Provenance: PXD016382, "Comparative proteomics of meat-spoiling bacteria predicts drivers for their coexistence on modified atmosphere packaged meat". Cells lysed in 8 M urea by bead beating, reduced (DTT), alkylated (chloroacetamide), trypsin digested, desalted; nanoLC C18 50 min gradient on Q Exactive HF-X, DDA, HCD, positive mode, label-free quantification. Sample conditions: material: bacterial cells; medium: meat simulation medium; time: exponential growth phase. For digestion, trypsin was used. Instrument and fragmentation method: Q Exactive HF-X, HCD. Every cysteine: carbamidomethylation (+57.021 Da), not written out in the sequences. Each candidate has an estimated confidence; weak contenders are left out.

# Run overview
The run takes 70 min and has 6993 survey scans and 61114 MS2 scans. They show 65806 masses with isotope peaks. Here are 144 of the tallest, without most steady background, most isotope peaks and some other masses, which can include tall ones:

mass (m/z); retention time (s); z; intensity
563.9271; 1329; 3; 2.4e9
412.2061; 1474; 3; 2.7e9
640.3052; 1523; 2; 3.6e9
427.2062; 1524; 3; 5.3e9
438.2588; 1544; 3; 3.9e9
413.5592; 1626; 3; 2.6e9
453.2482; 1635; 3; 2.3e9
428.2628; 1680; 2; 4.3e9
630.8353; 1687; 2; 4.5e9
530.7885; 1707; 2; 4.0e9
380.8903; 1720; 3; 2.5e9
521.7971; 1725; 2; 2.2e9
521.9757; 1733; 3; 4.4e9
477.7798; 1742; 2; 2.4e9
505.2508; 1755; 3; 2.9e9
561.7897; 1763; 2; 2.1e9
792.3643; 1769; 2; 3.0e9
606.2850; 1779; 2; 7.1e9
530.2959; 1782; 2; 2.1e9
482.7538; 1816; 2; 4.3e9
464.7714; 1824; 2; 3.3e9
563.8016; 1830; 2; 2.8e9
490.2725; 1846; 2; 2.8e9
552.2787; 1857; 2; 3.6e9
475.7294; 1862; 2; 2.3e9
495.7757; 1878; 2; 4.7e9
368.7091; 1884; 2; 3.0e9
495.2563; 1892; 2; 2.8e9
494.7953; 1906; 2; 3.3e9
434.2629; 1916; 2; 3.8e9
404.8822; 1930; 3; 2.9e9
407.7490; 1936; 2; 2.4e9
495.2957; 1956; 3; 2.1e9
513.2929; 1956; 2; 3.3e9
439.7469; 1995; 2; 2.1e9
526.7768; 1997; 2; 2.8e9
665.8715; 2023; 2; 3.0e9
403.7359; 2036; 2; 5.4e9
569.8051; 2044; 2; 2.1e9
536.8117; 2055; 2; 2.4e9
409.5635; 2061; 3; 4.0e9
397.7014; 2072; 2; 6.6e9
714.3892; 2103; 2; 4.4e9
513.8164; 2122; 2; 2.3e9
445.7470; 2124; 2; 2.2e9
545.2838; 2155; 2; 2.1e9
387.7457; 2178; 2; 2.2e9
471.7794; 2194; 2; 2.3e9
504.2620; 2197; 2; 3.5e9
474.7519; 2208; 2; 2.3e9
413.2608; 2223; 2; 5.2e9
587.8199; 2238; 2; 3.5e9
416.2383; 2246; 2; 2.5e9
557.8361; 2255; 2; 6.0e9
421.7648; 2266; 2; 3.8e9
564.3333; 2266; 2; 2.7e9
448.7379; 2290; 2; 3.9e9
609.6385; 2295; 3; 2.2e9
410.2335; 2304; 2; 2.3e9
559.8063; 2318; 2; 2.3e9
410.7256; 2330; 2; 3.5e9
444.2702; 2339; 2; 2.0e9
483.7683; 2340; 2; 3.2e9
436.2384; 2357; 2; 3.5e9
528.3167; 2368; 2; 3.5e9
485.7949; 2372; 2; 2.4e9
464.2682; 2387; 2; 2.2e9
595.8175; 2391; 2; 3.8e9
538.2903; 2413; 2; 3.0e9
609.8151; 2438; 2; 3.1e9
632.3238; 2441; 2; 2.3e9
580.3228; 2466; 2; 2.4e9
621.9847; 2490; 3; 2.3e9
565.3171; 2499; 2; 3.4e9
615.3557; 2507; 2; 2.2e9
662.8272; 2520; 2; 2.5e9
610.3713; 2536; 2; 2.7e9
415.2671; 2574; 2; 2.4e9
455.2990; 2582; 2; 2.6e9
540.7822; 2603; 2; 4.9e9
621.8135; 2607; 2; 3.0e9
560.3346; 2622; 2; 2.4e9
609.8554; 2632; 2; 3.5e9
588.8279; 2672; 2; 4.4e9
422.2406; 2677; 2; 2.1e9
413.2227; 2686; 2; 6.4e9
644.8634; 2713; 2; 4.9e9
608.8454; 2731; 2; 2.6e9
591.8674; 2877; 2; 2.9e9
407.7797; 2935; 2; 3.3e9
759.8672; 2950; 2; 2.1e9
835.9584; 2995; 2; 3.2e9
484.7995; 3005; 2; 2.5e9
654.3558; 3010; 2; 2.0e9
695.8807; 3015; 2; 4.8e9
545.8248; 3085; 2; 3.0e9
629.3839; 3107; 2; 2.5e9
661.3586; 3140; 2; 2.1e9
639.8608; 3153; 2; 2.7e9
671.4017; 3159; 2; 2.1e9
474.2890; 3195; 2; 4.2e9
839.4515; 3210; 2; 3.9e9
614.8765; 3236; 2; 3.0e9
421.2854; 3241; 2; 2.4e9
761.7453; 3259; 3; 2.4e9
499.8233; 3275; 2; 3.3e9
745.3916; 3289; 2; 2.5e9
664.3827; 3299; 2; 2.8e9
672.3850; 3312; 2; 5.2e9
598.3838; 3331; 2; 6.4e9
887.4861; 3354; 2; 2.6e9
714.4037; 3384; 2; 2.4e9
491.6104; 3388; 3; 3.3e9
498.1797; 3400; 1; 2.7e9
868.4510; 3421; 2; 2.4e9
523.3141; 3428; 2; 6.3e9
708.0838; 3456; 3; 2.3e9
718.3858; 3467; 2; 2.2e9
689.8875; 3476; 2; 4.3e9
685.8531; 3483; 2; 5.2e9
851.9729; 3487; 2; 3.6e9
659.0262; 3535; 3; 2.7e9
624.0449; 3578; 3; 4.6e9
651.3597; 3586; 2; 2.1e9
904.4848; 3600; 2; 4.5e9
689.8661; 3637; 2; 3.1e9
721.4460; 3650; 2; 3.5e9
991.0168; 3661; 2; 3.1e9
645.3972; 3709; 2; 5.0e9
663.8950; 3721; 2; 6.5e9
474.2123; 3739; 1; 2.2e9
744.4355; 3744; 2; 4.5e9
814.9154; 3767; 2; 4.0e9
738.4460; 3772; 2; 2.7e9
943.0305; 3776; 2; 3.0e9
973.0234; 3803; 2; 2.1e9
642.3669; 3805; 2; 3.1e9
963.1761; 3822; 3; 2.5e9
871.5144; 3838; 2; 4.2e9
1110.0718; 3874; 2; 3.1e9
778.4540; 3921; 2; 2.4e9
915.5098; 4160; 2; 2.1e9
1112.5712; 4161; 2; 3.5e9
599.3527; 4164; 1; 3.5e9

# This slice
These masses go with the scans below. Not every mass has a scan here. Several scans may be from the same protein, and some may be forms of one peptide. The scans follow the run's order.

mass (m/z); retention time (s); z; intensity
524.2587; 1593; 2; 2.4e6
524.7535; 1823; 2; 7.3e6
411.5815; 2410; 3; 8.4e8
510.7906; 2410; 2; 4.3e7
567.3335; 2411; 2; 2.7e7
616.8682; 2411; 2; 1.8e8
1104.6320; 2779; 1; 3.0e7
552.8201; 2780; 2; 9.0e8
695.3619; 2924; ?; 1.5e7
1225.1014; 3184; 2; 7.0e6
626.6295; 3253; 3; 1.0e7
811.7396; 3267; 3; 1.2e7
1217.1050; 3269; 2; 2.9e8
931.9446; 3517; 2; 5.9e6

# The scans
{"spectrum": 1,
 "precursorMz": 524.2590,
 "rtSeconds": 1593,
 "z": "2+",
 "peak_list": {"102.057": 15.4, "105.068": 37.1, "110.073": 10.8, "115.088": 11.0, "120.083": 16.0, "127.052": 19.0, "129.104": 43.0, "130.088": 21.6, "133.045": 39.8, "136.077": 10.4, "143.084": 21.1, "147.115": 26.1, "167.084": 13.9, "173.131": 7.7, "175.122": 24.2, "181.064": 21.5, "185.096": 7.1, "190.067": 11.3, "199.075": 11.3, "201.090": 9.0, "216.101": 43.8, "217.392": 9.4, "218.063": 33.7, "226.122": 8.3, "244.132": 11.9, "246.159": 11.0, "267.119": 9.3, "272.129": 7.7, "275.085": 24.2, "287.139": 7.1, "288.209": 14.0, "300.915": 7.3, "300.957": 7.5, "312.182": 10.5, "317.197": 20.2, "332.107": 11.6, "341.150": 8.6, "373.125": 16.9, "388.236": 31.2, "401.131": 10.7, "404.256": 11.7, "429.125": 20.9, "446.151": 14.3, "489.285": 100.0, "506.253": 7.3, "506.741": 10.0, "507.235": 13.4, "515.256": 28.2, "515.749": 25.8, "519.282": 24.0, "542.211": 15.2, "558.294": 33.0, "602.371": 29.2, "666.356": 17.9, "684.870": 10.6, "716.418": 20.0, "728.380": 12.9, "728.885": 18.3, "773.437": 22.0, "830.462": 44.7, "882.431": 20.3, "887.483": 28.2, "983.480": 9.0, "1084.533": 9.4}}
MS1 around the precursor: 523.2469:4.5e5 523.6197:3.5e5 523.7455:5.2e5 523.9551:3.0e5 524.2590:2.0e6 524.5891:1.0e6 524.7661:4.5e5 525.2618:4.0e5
Ions assigned: 175.12 y1, 246.16 y2, 317.20 y3, 388.24 y4, 489.29 y5, 602.37 y6, 716.42 y7, 773.44 y8, 830.46 y9, 887.48 y10, 218.06 b2, 275.09 b3, 332.11 b4, 446.15 b5, 429.13 b5-NH3, 542.21 b6-NH3, 133.05 a1, 190.07 a2, 515.26 precursor-H2O++, 515.75 precursor-NH3++, 115.09 AA-CO internal, 143.08 AA internal, 226.12 TAA-H2O internal, 244.13 TAA internal
Suggested sequence: CGGGNITAAAR
Match confidence: 0.99

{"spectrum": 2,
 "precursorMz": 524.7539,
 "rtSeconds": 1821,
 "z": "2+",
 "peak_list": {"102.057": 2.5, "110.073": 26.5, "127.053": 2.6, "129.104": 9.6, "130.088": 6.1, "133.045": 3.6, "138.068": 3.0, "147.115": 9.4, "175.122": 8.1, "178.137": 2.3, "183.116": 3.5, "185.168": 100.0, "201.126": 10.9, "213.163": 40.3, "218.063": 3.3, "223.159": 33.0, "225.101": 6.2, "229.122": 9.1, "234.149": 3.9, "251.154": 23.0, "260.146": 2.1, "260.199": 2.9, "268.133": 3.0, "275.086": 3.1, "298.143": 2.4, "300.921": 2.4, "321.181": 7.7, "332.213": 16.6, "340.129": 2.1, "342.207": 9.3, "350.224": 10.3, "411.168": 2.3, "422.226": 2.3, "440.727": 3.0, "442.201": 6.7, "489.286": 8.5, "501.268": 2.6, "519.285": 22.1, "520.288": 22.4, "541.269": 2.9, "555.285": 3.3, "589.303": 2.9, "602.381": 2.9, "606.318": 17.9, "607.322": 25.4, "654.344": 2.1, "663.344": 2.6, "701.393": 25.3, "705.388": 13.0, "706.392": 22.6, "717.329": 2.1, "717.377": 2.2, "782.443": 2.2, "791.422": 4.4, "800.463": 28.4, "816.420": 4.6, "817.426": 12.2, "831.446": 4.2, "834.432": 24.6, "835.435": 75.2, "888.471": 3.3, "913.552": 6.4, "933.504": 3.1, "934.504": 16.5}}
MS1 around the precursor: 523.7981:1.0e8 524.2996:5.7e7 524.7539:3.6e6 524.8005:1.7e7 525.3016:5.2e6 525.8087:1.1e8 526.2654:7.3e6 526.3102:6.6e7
Compared with scan 1, this peptide measures about 0.99 Da heavier. Shared peaks include that scan's b2, b3, y1 and y5. Moved by the same mass: scan 1's y9 to 831.45, y10 to 888.47.
Ions assigned: 175.12 y1, 489.29 y5, 831.45 y9, 888.47 y10, 218.06 b2, 275.09 b3, 133.05 a1
Suggested sequence: CGGGN(+0.98)ITAAAR
Match confidence: 0.75
Competing matches: other (prob. 0.25)

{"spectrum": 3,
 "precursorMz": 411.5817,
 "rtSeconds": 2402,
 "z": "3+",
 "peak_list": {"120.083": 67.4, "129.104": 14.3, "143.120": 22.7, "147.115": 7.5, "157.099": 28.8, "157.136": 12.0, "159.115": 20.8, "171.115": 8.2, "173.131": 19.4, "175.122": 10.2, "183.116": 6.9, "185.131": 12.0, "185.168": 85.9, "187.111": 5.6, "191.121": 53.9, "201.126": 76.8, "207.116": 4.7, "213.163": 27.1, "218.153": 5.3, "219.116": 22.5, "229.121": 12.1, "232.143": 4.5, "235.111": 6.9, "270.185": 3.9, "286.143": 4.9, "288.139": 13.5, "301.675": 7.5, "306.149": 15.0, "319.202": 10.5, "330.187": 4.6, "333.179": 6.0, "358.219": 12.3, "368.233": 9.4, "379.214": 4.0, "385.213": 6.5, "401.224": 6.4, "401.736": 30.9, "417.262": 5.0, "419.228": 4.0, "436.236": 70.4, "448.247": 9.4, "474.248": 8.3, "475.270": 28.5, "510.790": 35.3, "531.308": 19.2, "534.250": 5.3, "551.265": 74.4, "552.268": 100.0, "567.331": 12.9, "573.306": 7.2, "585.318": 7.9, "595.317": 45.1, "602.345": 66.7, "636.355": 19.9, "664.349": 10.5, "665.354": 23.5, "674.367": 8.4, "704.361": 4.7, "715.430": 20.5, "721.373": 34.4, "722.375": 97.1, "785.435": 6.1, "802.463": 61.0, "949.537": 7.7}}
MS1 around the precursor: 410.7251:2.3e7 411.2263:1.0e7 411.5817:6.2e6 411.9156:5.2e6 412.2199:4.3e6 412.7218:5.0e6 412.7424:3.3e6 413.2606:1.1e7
Ions assigned: 147.12 y1, 417.26 y3, 531.31 y4, 602.35 y5, 301.68 y5++, 715.43 y6, 358.22 y6++, 802.46 y7, 401.74 y7++, 949.54 y8, 475.27 y8++, 510.79 y9++, 567.33 y10++, 213.16 b2, 129.10 y1-H2O, 585.32 y5-NH3, 785.44 y7-NH3, 185.17 a2, 288.14 AFS-H2O internal, 306.15 AFS internal, 120.08 imm(F)
Suggested sequence: VLAFSIANNRK
Match confidence: 0.99

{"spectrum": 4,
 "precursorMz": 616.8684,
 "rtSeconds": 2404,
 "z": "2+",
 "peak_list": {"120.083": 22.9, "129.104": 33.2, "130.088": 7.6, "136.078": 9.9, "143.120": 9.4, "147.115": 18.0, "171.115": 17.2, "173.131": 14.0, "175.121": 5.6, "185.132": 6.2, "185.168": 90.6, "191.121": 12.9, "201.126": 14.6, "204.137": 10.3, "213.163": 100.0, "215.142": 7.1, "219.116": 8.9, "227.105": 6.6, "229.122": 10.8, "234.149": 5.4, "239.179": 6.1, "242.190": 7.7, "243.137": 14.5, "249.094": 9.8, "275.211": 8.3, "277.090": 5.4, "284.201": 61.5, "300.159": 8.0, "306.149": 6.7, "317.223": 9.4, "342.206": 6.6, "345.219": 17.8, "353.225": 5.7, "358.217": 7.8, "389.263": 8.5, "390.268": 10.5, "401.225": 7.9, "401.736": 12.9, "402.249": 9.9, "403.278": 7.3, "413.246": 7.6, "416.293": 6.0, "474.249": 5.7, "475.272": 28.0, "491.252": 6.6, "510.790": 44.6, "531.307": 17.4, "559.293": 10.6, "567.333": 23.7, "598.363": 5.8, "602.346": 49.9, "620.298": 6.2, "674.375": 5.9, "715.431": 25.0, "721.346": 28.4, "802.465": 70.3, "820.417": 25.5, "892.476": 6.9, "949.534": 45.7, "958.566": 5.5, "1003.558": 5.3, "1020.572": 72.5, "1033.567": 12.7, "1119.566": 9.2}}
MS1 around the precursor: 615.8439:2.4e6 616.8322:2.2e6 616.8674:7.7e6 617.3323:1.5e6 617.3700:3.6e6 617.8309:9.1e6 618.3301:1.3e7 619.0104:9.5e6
The same neutral mass as scan 3, at another charge and at about the same time. Recurring here: that scan's y6, y6++, y7, y7++, y8, y8++, y9++ and y10++.
Ions assigned: 147.12 y1, 531.31 y4, 602.35 y5, 715.43 y6, 358.22 y6++, 802.47 y7, 401.74 y7++, 949.53 y8, 475.27 y8++, 1020.57 y9, 510.79 y9++, 567.33 y10++, 213.16 b2, 284.20 b3, 129.10 y1-H2O, 130.09 y1-NH3, 185.17 a2, 173.13 SI-CO internal, 185.13 LA internal, 191.12 AF-CO internal, 201.13 SI internal, 219.12 AF internal, 306.15 AFS internal, 120.08 imm(F)
Suggested sequence: VLAFSIANNRK
Match confidence: 0.99
Likely co-fragmented peptide: LGLEVTEDQTK, charge 2, m/z 616.83; its peaks: 171.12 b2, 413.25 b4, 491.25 y4, 620.30 y5, 721.35 y6, 820.42 y7, 1119.57 y10

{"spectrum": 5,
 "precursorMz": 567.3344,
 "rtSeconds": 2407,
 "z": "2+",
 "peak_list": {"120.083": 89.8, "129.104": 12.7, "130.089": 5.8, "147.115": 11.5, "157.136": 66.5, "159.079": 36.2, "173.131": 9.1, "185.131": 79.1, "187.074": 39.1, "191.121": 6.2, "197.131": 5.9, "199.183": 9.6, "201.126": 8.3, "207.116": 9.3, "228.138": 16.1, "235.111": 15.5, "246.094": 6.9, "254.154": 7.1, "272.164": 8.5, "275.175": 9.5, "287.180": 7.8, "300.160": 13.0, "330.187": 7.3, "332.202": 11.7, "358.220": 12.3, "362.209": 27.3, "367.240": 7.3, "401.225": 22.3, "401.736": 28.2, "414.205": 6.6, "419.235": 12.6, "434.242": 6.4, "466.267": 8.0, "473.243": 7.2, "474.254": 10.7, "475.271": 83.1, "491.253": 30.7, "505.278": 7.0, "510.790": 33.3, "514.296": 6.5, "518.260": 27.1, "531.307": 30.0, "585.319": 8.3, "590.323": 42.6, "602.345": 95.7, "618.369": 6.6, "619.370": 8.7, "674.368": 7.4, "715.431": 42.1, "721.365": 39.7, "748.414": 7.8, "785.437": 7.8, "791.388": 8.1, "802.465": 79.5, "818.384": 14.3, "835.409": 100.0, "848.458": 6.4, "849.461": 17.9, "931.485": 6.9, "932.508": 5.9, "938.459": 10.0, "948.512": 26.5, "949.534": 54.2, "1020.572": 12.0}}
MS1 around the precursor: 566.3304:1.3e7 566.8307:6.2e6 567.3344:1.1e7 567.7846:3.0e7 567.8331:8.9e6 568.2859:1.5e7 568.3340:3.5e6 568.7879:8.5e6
Relative to scan 4, the neutral mass is about 99.07 Da lighter. The two peak together, so the shorter may have broken off the longer in the ion source. Recurring here: scan 4's y6, y6++, y7, y7++, y8, y8++, y9 and y9++. Shifted by that mass: scan 4's b3 to 185.13 (b2 here).
Ions assigned: 147.12 y1, 531.31 y4, 602.35 y5, 715.43 y6, 358.22 y6++, 802.47 y7, 401.74 y7++, 949.53 y8, 475.27 y8++, 1020.57 y9, 510.79 y9++, 185.13 b2, 332.20 b3, 419.24 b4, 129.10 y1-H2O, 130.09 y1-NH3, 585.32 y5-NH3, 785.44 y7-NH3, 932.51 y8-NH3, 466.27 y8-H2O++, 401.23 b4-H2O, 157.14 a2, 173.13 SI-CO internal, 201.13 SI internal, 207.12 FS-CO internal, 235.11 FS internal, 254.15 SIA-H2O internal, 272.16 SIA internal, 120.08 imm(F)
Suggested sequence: LAFSIANNRK
Match confidence: 0.99

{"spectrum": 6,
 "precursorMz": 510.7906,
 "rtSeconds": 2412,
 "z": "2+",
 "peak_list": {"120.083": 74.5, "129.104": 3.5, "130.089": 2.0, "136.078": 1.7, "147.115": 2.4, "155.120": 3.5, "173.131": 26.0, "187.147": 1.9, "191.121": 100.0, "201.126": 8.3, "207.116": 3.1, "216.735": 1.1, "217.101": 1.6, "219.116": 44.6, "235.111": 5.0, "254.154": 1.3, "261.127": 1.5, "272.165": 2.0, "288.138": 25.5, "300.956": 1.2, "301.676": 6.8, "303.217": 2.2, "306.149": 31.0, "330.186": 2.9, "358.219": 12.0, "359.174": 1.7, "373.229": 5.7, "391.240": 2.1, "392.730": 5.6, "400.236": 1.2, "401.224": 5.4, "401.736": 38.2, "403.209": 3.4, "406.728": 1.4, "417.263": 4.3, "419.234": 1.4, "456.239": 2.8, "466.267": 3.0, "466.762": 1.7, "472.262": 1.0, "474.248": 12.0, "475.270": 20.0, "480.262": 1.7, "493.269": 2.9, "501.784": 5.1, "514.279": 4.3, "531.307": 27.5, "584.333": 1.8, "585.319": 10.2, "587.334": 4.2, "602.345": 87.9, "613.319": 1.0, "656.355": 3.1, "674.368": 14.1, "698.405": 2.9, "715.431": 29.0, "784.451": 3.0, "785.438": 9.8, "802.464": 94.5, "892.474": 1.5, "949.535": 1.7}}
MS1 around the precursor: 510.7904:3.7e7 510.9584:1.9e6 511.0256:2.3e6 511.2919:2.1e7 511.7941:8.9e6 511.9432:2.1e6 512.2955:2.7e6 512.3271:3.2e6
Against scan 5, the neutral mass is about 113.09 Da lighter. The two peak together, so the shorter may have broken off the longer in the ion source. Recurring here: that scan's y4, y5, y6, y6++, y7, y7++, y8 and y8++. Shifted by that mass: that scan's b3 to 219.12 (b2 here), b4 to 306.15 (b3 here).
Ions assigned: 147.12 y1, 303.22 y2, 417.26 y3, 531.31 y4, 602.35 y5, 301.68 y5++, 715.43 y6, 358.22 y6++, 802.46 y7, 401.74 y7++, 949.54 y8, 475.27 y8++, 219.12 b2, 306.15 b3, 419.23 b4, 129.10 y1-H2O, 130.09 y1-NH3, 400.24 y3-NH3, 514.28 y4-NH3, 585.32 y5-NH3, 698.41 y6-NH3, 784.45 y7-H2O, 785.44 y7-NH3, 392.73 y7-H2O++, 466.27 y8-H2O++, 466.76 y8-NH3++, 288.14 b3-H2O, 401.22 b4-H2O, 472.26 b5-H2O, 191.12 a2, 391.24 a4, 501.78 precursor-H2O++, 173.13 SI-CO internal, 201.13 SI internal, 207.12 FS-CO internal, 217.10 FS-H2O internal, 235.11 FS internal, 254.15 SIA-H2O internal, 272.17 SIA internal, 456.24 ANNR internal, 120.08 imm(F)
Suggested sequence: AFSIANNRK
Match confidence: 0.99

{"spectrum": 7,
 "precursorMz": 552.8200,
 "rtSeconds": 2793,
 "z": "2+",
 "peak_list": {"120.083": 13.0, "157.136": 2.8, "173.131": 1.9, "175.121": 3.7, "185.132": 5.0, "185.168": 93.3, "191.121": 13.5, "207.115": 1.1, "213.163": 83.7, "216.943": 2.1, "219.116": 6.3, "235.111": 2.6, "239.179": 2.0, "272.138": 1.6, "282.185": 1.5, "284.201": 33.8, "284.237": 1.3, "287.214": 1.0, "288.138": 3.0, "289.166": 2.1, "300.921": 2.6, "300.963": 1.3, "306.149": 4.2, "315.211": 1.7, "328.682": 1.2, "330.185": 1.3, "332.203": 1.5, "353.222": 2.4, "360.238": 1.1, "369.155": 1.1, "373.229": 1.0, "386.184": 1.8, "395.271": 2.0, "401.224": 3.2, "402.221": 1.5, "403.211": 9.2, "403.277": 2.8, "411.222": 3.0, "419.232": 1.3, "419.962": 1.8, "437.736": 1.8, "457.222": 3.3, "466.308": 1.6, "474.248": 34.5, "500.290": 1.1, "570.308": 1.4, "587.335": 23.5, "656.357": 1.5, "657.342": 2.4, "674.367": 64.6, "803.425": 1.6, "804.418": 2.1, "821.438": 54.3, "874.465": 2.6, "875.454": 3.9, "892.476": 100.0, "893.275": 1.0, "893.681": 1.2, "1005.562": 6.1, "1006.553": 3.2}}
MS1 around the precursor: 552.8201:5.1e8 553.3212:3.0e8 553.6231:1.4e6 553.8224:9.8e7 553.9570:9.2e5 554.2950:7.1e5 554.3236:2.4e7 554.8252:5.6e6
Relative to scan 4, the neutral mass is about 128.10 Da lighter. Shared peaks include that scan's b2 and b3. Shifted by that mass: scan 4's y4 to 403.21 (y3 here), y5 to 474.25 (y4 here), y6 to 587.34 (y5 here), y7 to 674.37 (y6 here), y8 to 821.44 (y7 here).
Ions assigned: 175.12 y1, 289.17 y2, 403.21 y3, 474.25 y4, 587.34 y5, 674.37 y6, 821.44 y7, 411.22 y7++, 892.48 y8, 1005.56 y9, 213.16 b2, 284.20 b3, 272.14 y2-NH3, 386.18 y3-NH3, 457.22 y4-NH3, 570.31 y5-NH3, 656.36 y6-H2O, 657.34 y6-NH3, 328.68 y6-H2O++, 803.43 y7-H2O, 804.42 y7-NH3, 402.22 y7-H2O++, 874.47 y8-H2O, 875.45 y8-NH3, 437.74 y8-H2O++, 500.29 b5-H2O, 185.17 a2, 157.14 LA-CO internal, 185.13 LA internal, 191.12 AF-CO internal, 207.12 FS-CO internal, 219.12 AF internal, 235.11 FS internal, 288.14 AFS-H2O internal, 306.15 AFS internal, 332.20 LAF internal, 419.23 LAFS internal, 120.08 imm(F)
Suggested sequence: VLAFSIANNR
Match confidence: 0.99

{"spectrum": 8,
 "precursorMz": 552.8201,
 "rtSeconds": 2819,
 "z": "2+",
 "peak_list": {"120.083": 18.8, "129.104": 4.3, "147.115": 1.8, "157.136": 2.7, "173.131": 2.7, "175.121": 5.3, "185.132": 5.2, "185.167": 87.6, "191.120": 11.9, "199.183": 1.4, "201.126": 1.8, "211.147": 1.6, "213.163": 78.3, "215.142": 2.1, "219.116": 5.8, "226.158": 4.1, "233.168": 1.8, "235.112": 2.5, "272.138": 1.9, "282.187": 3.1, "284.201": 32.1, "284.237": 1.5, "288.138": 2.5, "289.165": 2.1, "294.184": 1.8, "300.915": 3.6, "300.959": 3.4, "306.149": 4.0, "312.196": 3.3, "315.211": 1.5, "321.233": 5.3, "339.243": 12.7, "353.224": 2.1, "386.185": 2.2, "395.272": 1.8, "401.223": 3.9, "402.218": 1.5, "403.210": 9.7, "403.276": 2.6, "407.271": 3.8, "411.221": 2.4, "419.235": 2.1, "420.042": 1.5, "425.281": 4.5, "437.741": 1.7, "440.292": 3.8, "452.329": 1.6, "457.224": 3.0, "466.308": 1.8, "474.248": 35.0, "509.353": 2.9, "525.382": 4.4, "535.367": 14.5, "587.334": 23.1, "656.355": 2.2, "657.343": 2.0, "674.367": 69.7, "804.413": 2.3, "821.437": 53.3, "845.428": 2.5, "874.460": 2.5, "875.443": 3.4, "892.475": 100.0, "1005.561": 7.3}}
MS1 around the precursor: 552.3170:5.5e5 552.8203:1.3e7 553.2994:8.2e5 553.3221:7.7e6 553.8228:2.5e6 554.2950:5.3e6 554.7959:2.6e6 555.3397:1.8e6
Same precursor as scan 7 and at about the same time. The peaks in common include that scan's y3, y4, y5, y6, y7, y7++, y8 and y9.
Ions assigned: 175.12 y1, 289.17 y2, 403.21 y3, 474.25 y4, 587.33 y5, 674.37 y6, 821.44 y7, 411.22 y7++, 892.48 y8, 1005.56 y9, 213.16 b2, 284.20 b3, 272.14 y2-NH3, 386.19 y3-NH3, 457.22 y4-NH3, 656.36 y6-H2O, 657.34 y6-NH3, 804.41 y7-NH3, 402.22 y7-H2O++, 874.46 y8-H2O, 875.44 y8-NH3, 437.74 y8-H2O++, 185.17 a2, 157.14 LA-CO internal, 173.13 SI-CO internal, 185.13 LA internal, 191.12 AF-CO internal, 201.13 SI internal, 219.12 AF internal, 235.11 FS internal, 288.14 AFS-H2O internal, 306.15 AFS internal, 419.24 LAFS internal, 120.08 imm(F)
Suggested sequence: VLAFSIANNR
Match confidence: 0.99

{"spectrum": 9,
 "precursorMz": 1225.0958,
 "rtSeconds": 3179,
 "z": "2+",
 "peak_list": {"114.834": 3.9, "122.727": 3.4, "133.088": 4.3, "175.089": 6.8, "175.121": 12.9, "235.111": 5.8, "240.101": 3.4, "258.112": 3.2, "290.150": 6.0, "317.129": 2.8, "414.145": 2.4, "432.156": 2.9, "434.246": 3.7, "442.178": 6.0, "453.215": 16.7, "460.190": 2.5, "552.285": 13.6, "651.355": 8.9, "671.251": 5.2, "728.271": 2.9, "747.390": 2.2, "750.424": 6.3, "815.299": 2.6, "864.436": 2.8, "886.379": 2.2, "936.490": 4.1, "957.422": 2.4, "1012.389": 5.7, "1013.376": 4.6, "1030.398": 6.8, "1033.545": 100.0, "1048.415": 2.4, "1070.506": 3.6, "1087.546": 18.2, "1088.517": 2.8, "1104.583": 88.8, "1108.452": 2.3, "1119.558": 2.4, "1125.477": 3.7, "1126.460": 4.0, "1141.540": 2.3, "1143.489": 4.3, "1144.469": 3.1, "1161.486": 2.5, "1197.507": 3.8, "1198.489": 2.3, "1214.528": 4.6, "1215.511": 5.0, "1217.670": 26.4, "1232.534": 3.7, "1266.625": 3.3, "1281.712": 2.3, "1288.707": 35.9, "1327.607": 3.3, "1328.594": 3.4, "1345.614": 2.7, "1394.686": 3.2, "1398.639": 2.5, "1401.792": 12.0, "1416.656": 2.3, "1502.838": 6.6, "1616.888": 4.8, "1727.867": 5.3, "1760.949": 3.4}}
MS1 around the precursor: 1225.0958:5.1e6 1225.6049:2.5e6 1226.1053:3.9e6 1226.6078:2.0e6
Ions assigned: 175.12 y1, 290.15 y2, 453.22 y3, 552.29 y4, 651.36 y5, 750.42 y6, 936.49 y8, 1033.55 y9, 1104.58 y10, 1217.67 y11, 1288.71 y12, 1401.79 y13, 1502.84 y14, 1616.89 y15, 1760.95 y17, 258.11 b2, 460.19 b3, 1048.42 b9, 1161.49 b10, 1232.53 b11, 1345.61 b12, 1416.66 b13, 240.10 b2-H2O, 442.18 b3-H2O, 671.25 b5-H2O, 728.27 b6-H2O, 815.30 b7-H2O, 1030.40 b9-H2O, 1143.49 b10-H2O, 1144.47 b10-NH3, 1214.53 b11-H2O, 1215.51 b11-NH3, 1327.61 b12-H2O, 1328.59 b12-NH3, 1398.64 b13-H2O, 317.13 W(+15.99)N internal, 432.16 W(+15.99)ND internal
Suggested sequence: EQW(+15.99)NDGSNTLAIAPGEVVVYDR
Match confidence: 0.75
Competing matches: other (prob. 0.25)

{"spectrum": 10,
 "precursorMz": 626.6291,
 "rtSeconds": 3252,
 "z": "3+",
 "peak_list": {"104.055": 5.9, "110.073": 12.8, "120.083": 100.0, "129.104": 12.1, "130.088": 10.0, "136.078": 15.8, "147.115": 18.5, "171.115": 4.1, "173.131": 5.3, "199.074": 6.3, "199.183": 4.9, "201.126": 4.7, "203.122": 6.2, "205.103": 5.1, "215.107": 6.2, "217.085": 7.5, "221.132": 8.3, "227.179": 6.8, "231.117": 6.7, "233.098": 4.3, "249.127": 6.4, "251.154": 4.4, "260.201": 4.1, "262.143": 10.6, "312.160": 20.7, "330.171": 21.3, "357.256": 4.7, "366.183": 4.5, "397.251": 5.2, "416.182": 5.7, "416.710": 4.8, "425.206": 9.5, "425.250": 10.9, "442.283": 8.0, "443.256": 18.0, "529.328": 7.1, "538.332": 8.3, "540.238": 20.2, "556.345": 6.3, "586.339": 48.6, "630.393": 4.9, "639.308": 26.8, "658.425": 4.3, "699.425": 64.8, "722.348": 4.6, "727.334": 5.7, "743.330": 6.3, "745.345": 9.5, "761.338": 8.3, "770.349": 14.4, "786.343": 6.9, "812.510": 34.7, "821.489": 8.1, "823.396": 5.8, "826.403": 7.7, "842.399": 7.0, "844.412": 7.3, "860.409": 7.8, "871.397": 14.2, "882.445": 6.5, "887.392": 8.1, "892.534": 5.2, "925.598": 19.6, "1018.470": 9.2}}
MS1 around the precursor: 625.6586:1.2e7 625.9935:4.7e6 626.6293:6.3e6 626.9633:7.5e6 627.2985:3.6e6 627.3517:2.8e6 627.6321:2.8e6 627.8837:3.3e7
Ions assigned: 147.12 y1, 262.14 y2, 425.21 y3, 540.24 y4, 639.31 y5, 770.35 y6, 871.40 y7, 1018.47 y8, 761.34 b6, 860.41 b7, 727.33 b12++, 129.10 y1-H2O, 130.09 y1-NH3, 231.12 b2-CH4SO, 743.33 b6-H2O, 842.40 b7-H2O, 312.16 LDT-H2O internal, 330.17 LDT internal, 366.18 HLD internal, 104.06 imm(M), 110.07 imm(H), 120.08 imm(F), 136.08 imm(Y)
Suggested sequence: FM(+15.99)HLDTVFTMVDYDK
Match confidence: 0.98

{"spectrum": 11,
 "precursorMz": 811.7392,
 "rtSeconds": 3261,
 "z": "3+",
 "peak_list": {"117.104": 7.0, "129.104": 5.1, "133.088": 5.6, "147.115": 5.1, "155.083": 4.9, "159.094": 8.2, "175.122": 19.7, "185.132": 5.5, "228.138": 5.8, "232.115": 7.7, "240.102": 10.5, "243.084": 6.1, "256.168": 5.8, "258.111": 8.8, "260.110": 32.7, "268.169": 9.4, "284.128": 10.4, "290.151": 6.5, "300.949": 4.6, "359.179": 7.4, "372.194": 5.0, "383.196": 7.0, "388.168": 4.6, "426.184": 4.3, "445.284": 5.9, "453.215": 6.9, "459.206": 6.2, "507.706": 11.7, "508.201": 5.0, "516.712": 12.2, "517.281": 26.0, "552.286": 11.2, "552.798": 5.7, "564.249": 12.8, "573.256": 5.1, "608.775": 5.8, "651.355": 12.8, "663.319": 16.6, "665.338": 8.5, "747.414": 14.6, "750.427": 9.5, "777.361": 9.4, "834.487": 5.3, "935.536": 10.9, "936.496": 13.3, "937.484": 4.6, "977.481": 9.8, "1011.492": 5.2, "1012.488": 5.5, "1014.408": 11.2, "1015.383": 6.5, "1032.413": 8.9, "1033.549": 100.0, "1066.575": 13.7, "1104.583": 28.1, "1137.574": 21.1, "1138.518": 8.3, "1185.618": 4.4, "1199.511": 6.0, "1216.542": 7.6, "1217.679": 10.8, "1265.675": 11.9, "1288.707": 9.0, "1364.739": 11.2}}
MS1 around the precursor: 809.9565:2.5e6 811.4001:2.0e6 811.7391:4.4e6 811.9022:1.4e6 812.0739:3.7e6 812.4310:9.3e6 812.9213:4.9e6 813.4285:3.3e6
Ions assigned: 175.12 y1, 290.15 y2, 453.22 y3, 552.29 y4, 651.36 y5, 750.43 y6, 936.50 y8, 1033.55 y9, 517.28 y9++, 1104.58 y10, 552.80 y10++, 1217.68 y11, 1288.71 y12, 258.11 b2, 1032.41 b9, 1216.54 b11, 240.10 b2-H2O, 426.18 b3-H2O, 1014.41 b9-H2O, 1015.38 b9-NH3, 1199.51 b11-NH3, 155.08 PG internal, 185.13 LA internal, 256.17 AIA internal, 284.13 PGE internal, 383.20 PGEV internal, 159.09 imm(W)
Suggested sequence: EQWNDGSNTLAIAPGEVVVYDR
Match confidence: 0.99
Likely co-fragmented peptide: VCVQAMTFELAVQK, charge 2, m/z 812.42; its peaks: 147.12 y1, 260.11 b2, 359.18 b3, 445.28 y4, 834.49 y7, 935.54 y8, 1066.58 y9, 1265.68 y11, 1364.74 y12

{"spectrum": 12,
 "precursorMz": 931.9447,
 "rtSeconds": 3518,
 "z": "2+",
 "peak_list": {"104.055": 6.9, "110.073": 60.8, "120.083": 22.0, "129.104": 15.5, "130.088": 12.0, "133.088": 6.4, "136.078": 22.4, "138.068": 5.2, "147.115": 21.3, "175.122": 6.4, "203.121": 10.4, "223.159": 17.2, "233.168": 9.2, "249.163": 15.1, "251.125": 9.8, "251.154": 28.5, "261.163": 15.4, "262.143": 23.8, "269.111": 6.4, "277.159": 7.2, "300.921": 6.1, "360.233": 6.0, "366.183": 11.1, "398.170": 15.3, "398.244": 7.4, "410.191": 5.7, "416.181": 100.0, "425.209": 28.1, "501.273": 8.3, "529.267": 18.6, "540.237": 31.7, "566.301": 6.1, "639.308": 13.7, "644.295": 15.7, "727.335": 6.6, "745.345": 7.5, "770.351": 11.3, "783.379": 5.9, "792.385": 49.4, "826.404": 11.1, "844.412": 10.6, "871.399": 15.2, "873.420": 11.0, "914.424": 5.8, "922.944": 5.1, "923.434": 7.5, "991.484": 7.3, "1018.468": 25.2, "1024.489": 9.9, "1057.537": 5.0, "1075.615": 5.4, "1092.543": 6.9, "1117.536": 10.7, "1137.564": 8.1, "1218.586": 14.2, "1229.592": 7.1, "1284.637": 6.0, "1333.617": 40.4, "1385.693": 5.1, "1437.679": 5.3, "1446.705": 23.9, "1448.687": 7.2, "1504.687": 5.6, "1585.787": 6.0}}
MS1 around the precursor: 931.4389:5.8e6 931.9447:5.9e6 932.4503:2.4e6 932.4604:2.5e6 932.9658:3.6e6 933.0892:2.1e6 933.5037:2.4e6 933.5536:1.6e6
Ions assigned: 147.12 y1, 262.14 y2, 425.21 y3, 540.24 y4, 639.31 y5, 770.35 y6, 871.40 y7, 1018.47 y8, 1117.54 y9, 1218.59 y10, 1333.62 y11, 1446.71 y12, 792.39 y13++, 416.18 b3, 529.27 b4, 644.30 b5, 745.35 b6, 844.41 b7, 991.48 b8, 1092.54 b9, 1437.68 b12, 129.10 y1-H2O, 130.09 y1-NH3, 783.38 y13-H2O++, 398.17 b3-H2O, 727.34 b6-H2O, 826.40 b7-H2O, 251.13 a2, 501.27 a4, 223.16 HL-CO internal, 251.15 HL internal, 269.11 MH internal, 366.18 HLD internal, 104.06 imm(M), 110.07 imm(H), 120.08 imm(F), 136.08 imm(Y)
Suggested sequence: FMHLDTVFTMVDYDK at M+1
Match confidence: 0.99

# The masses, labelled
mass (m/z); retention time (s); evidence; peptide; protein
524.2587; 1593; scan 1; CGGGNITAAAR; arcA
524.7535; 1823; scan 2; CGGGN(+0.98)ITAAAR (uncertain); arcA, if the peptide is right
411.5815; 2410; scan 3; VLAFSIANNRK; arcA
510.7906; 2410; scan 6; AFSIANNRK; arcA
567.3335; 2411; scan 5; LAFSIANNRK; arcA
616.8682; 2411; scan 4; VLAFSIANNRK; arcA
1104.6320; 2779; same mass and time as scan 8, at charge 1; VLAFSIANNR; arcA
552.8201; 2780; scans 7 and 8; VLAFSIANNR; arcA
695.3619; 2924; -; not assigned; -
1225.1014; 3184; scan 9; EQW(+15.99)NDGSNTLAIAPGEVVVYDR (uncertain); arcA, if the peptide is right
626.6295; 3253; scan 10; FM(+15.99)HLDTVFTMVDYDK; arcA
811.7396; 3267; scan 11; EQWNDGSNTLAIAPGEVVVYDR; arcA
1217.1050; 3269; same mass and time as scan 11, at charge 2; EQWNDGSNTLAIAPGEVVVYDR; arcA
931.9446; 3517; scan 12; FMHLDTVFTMVDYDK at M+1; arcA

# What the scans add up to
- Scans 1, 3, 4, 5, 6, 7, 8, 10, 11 and 12: 7 peptides of Arginine deiminase (arcA, A0AAW8RAT9). These scans cover residues 260-285 and 336-368 of its 412 residues. Scans 2 and 9 may belong here too.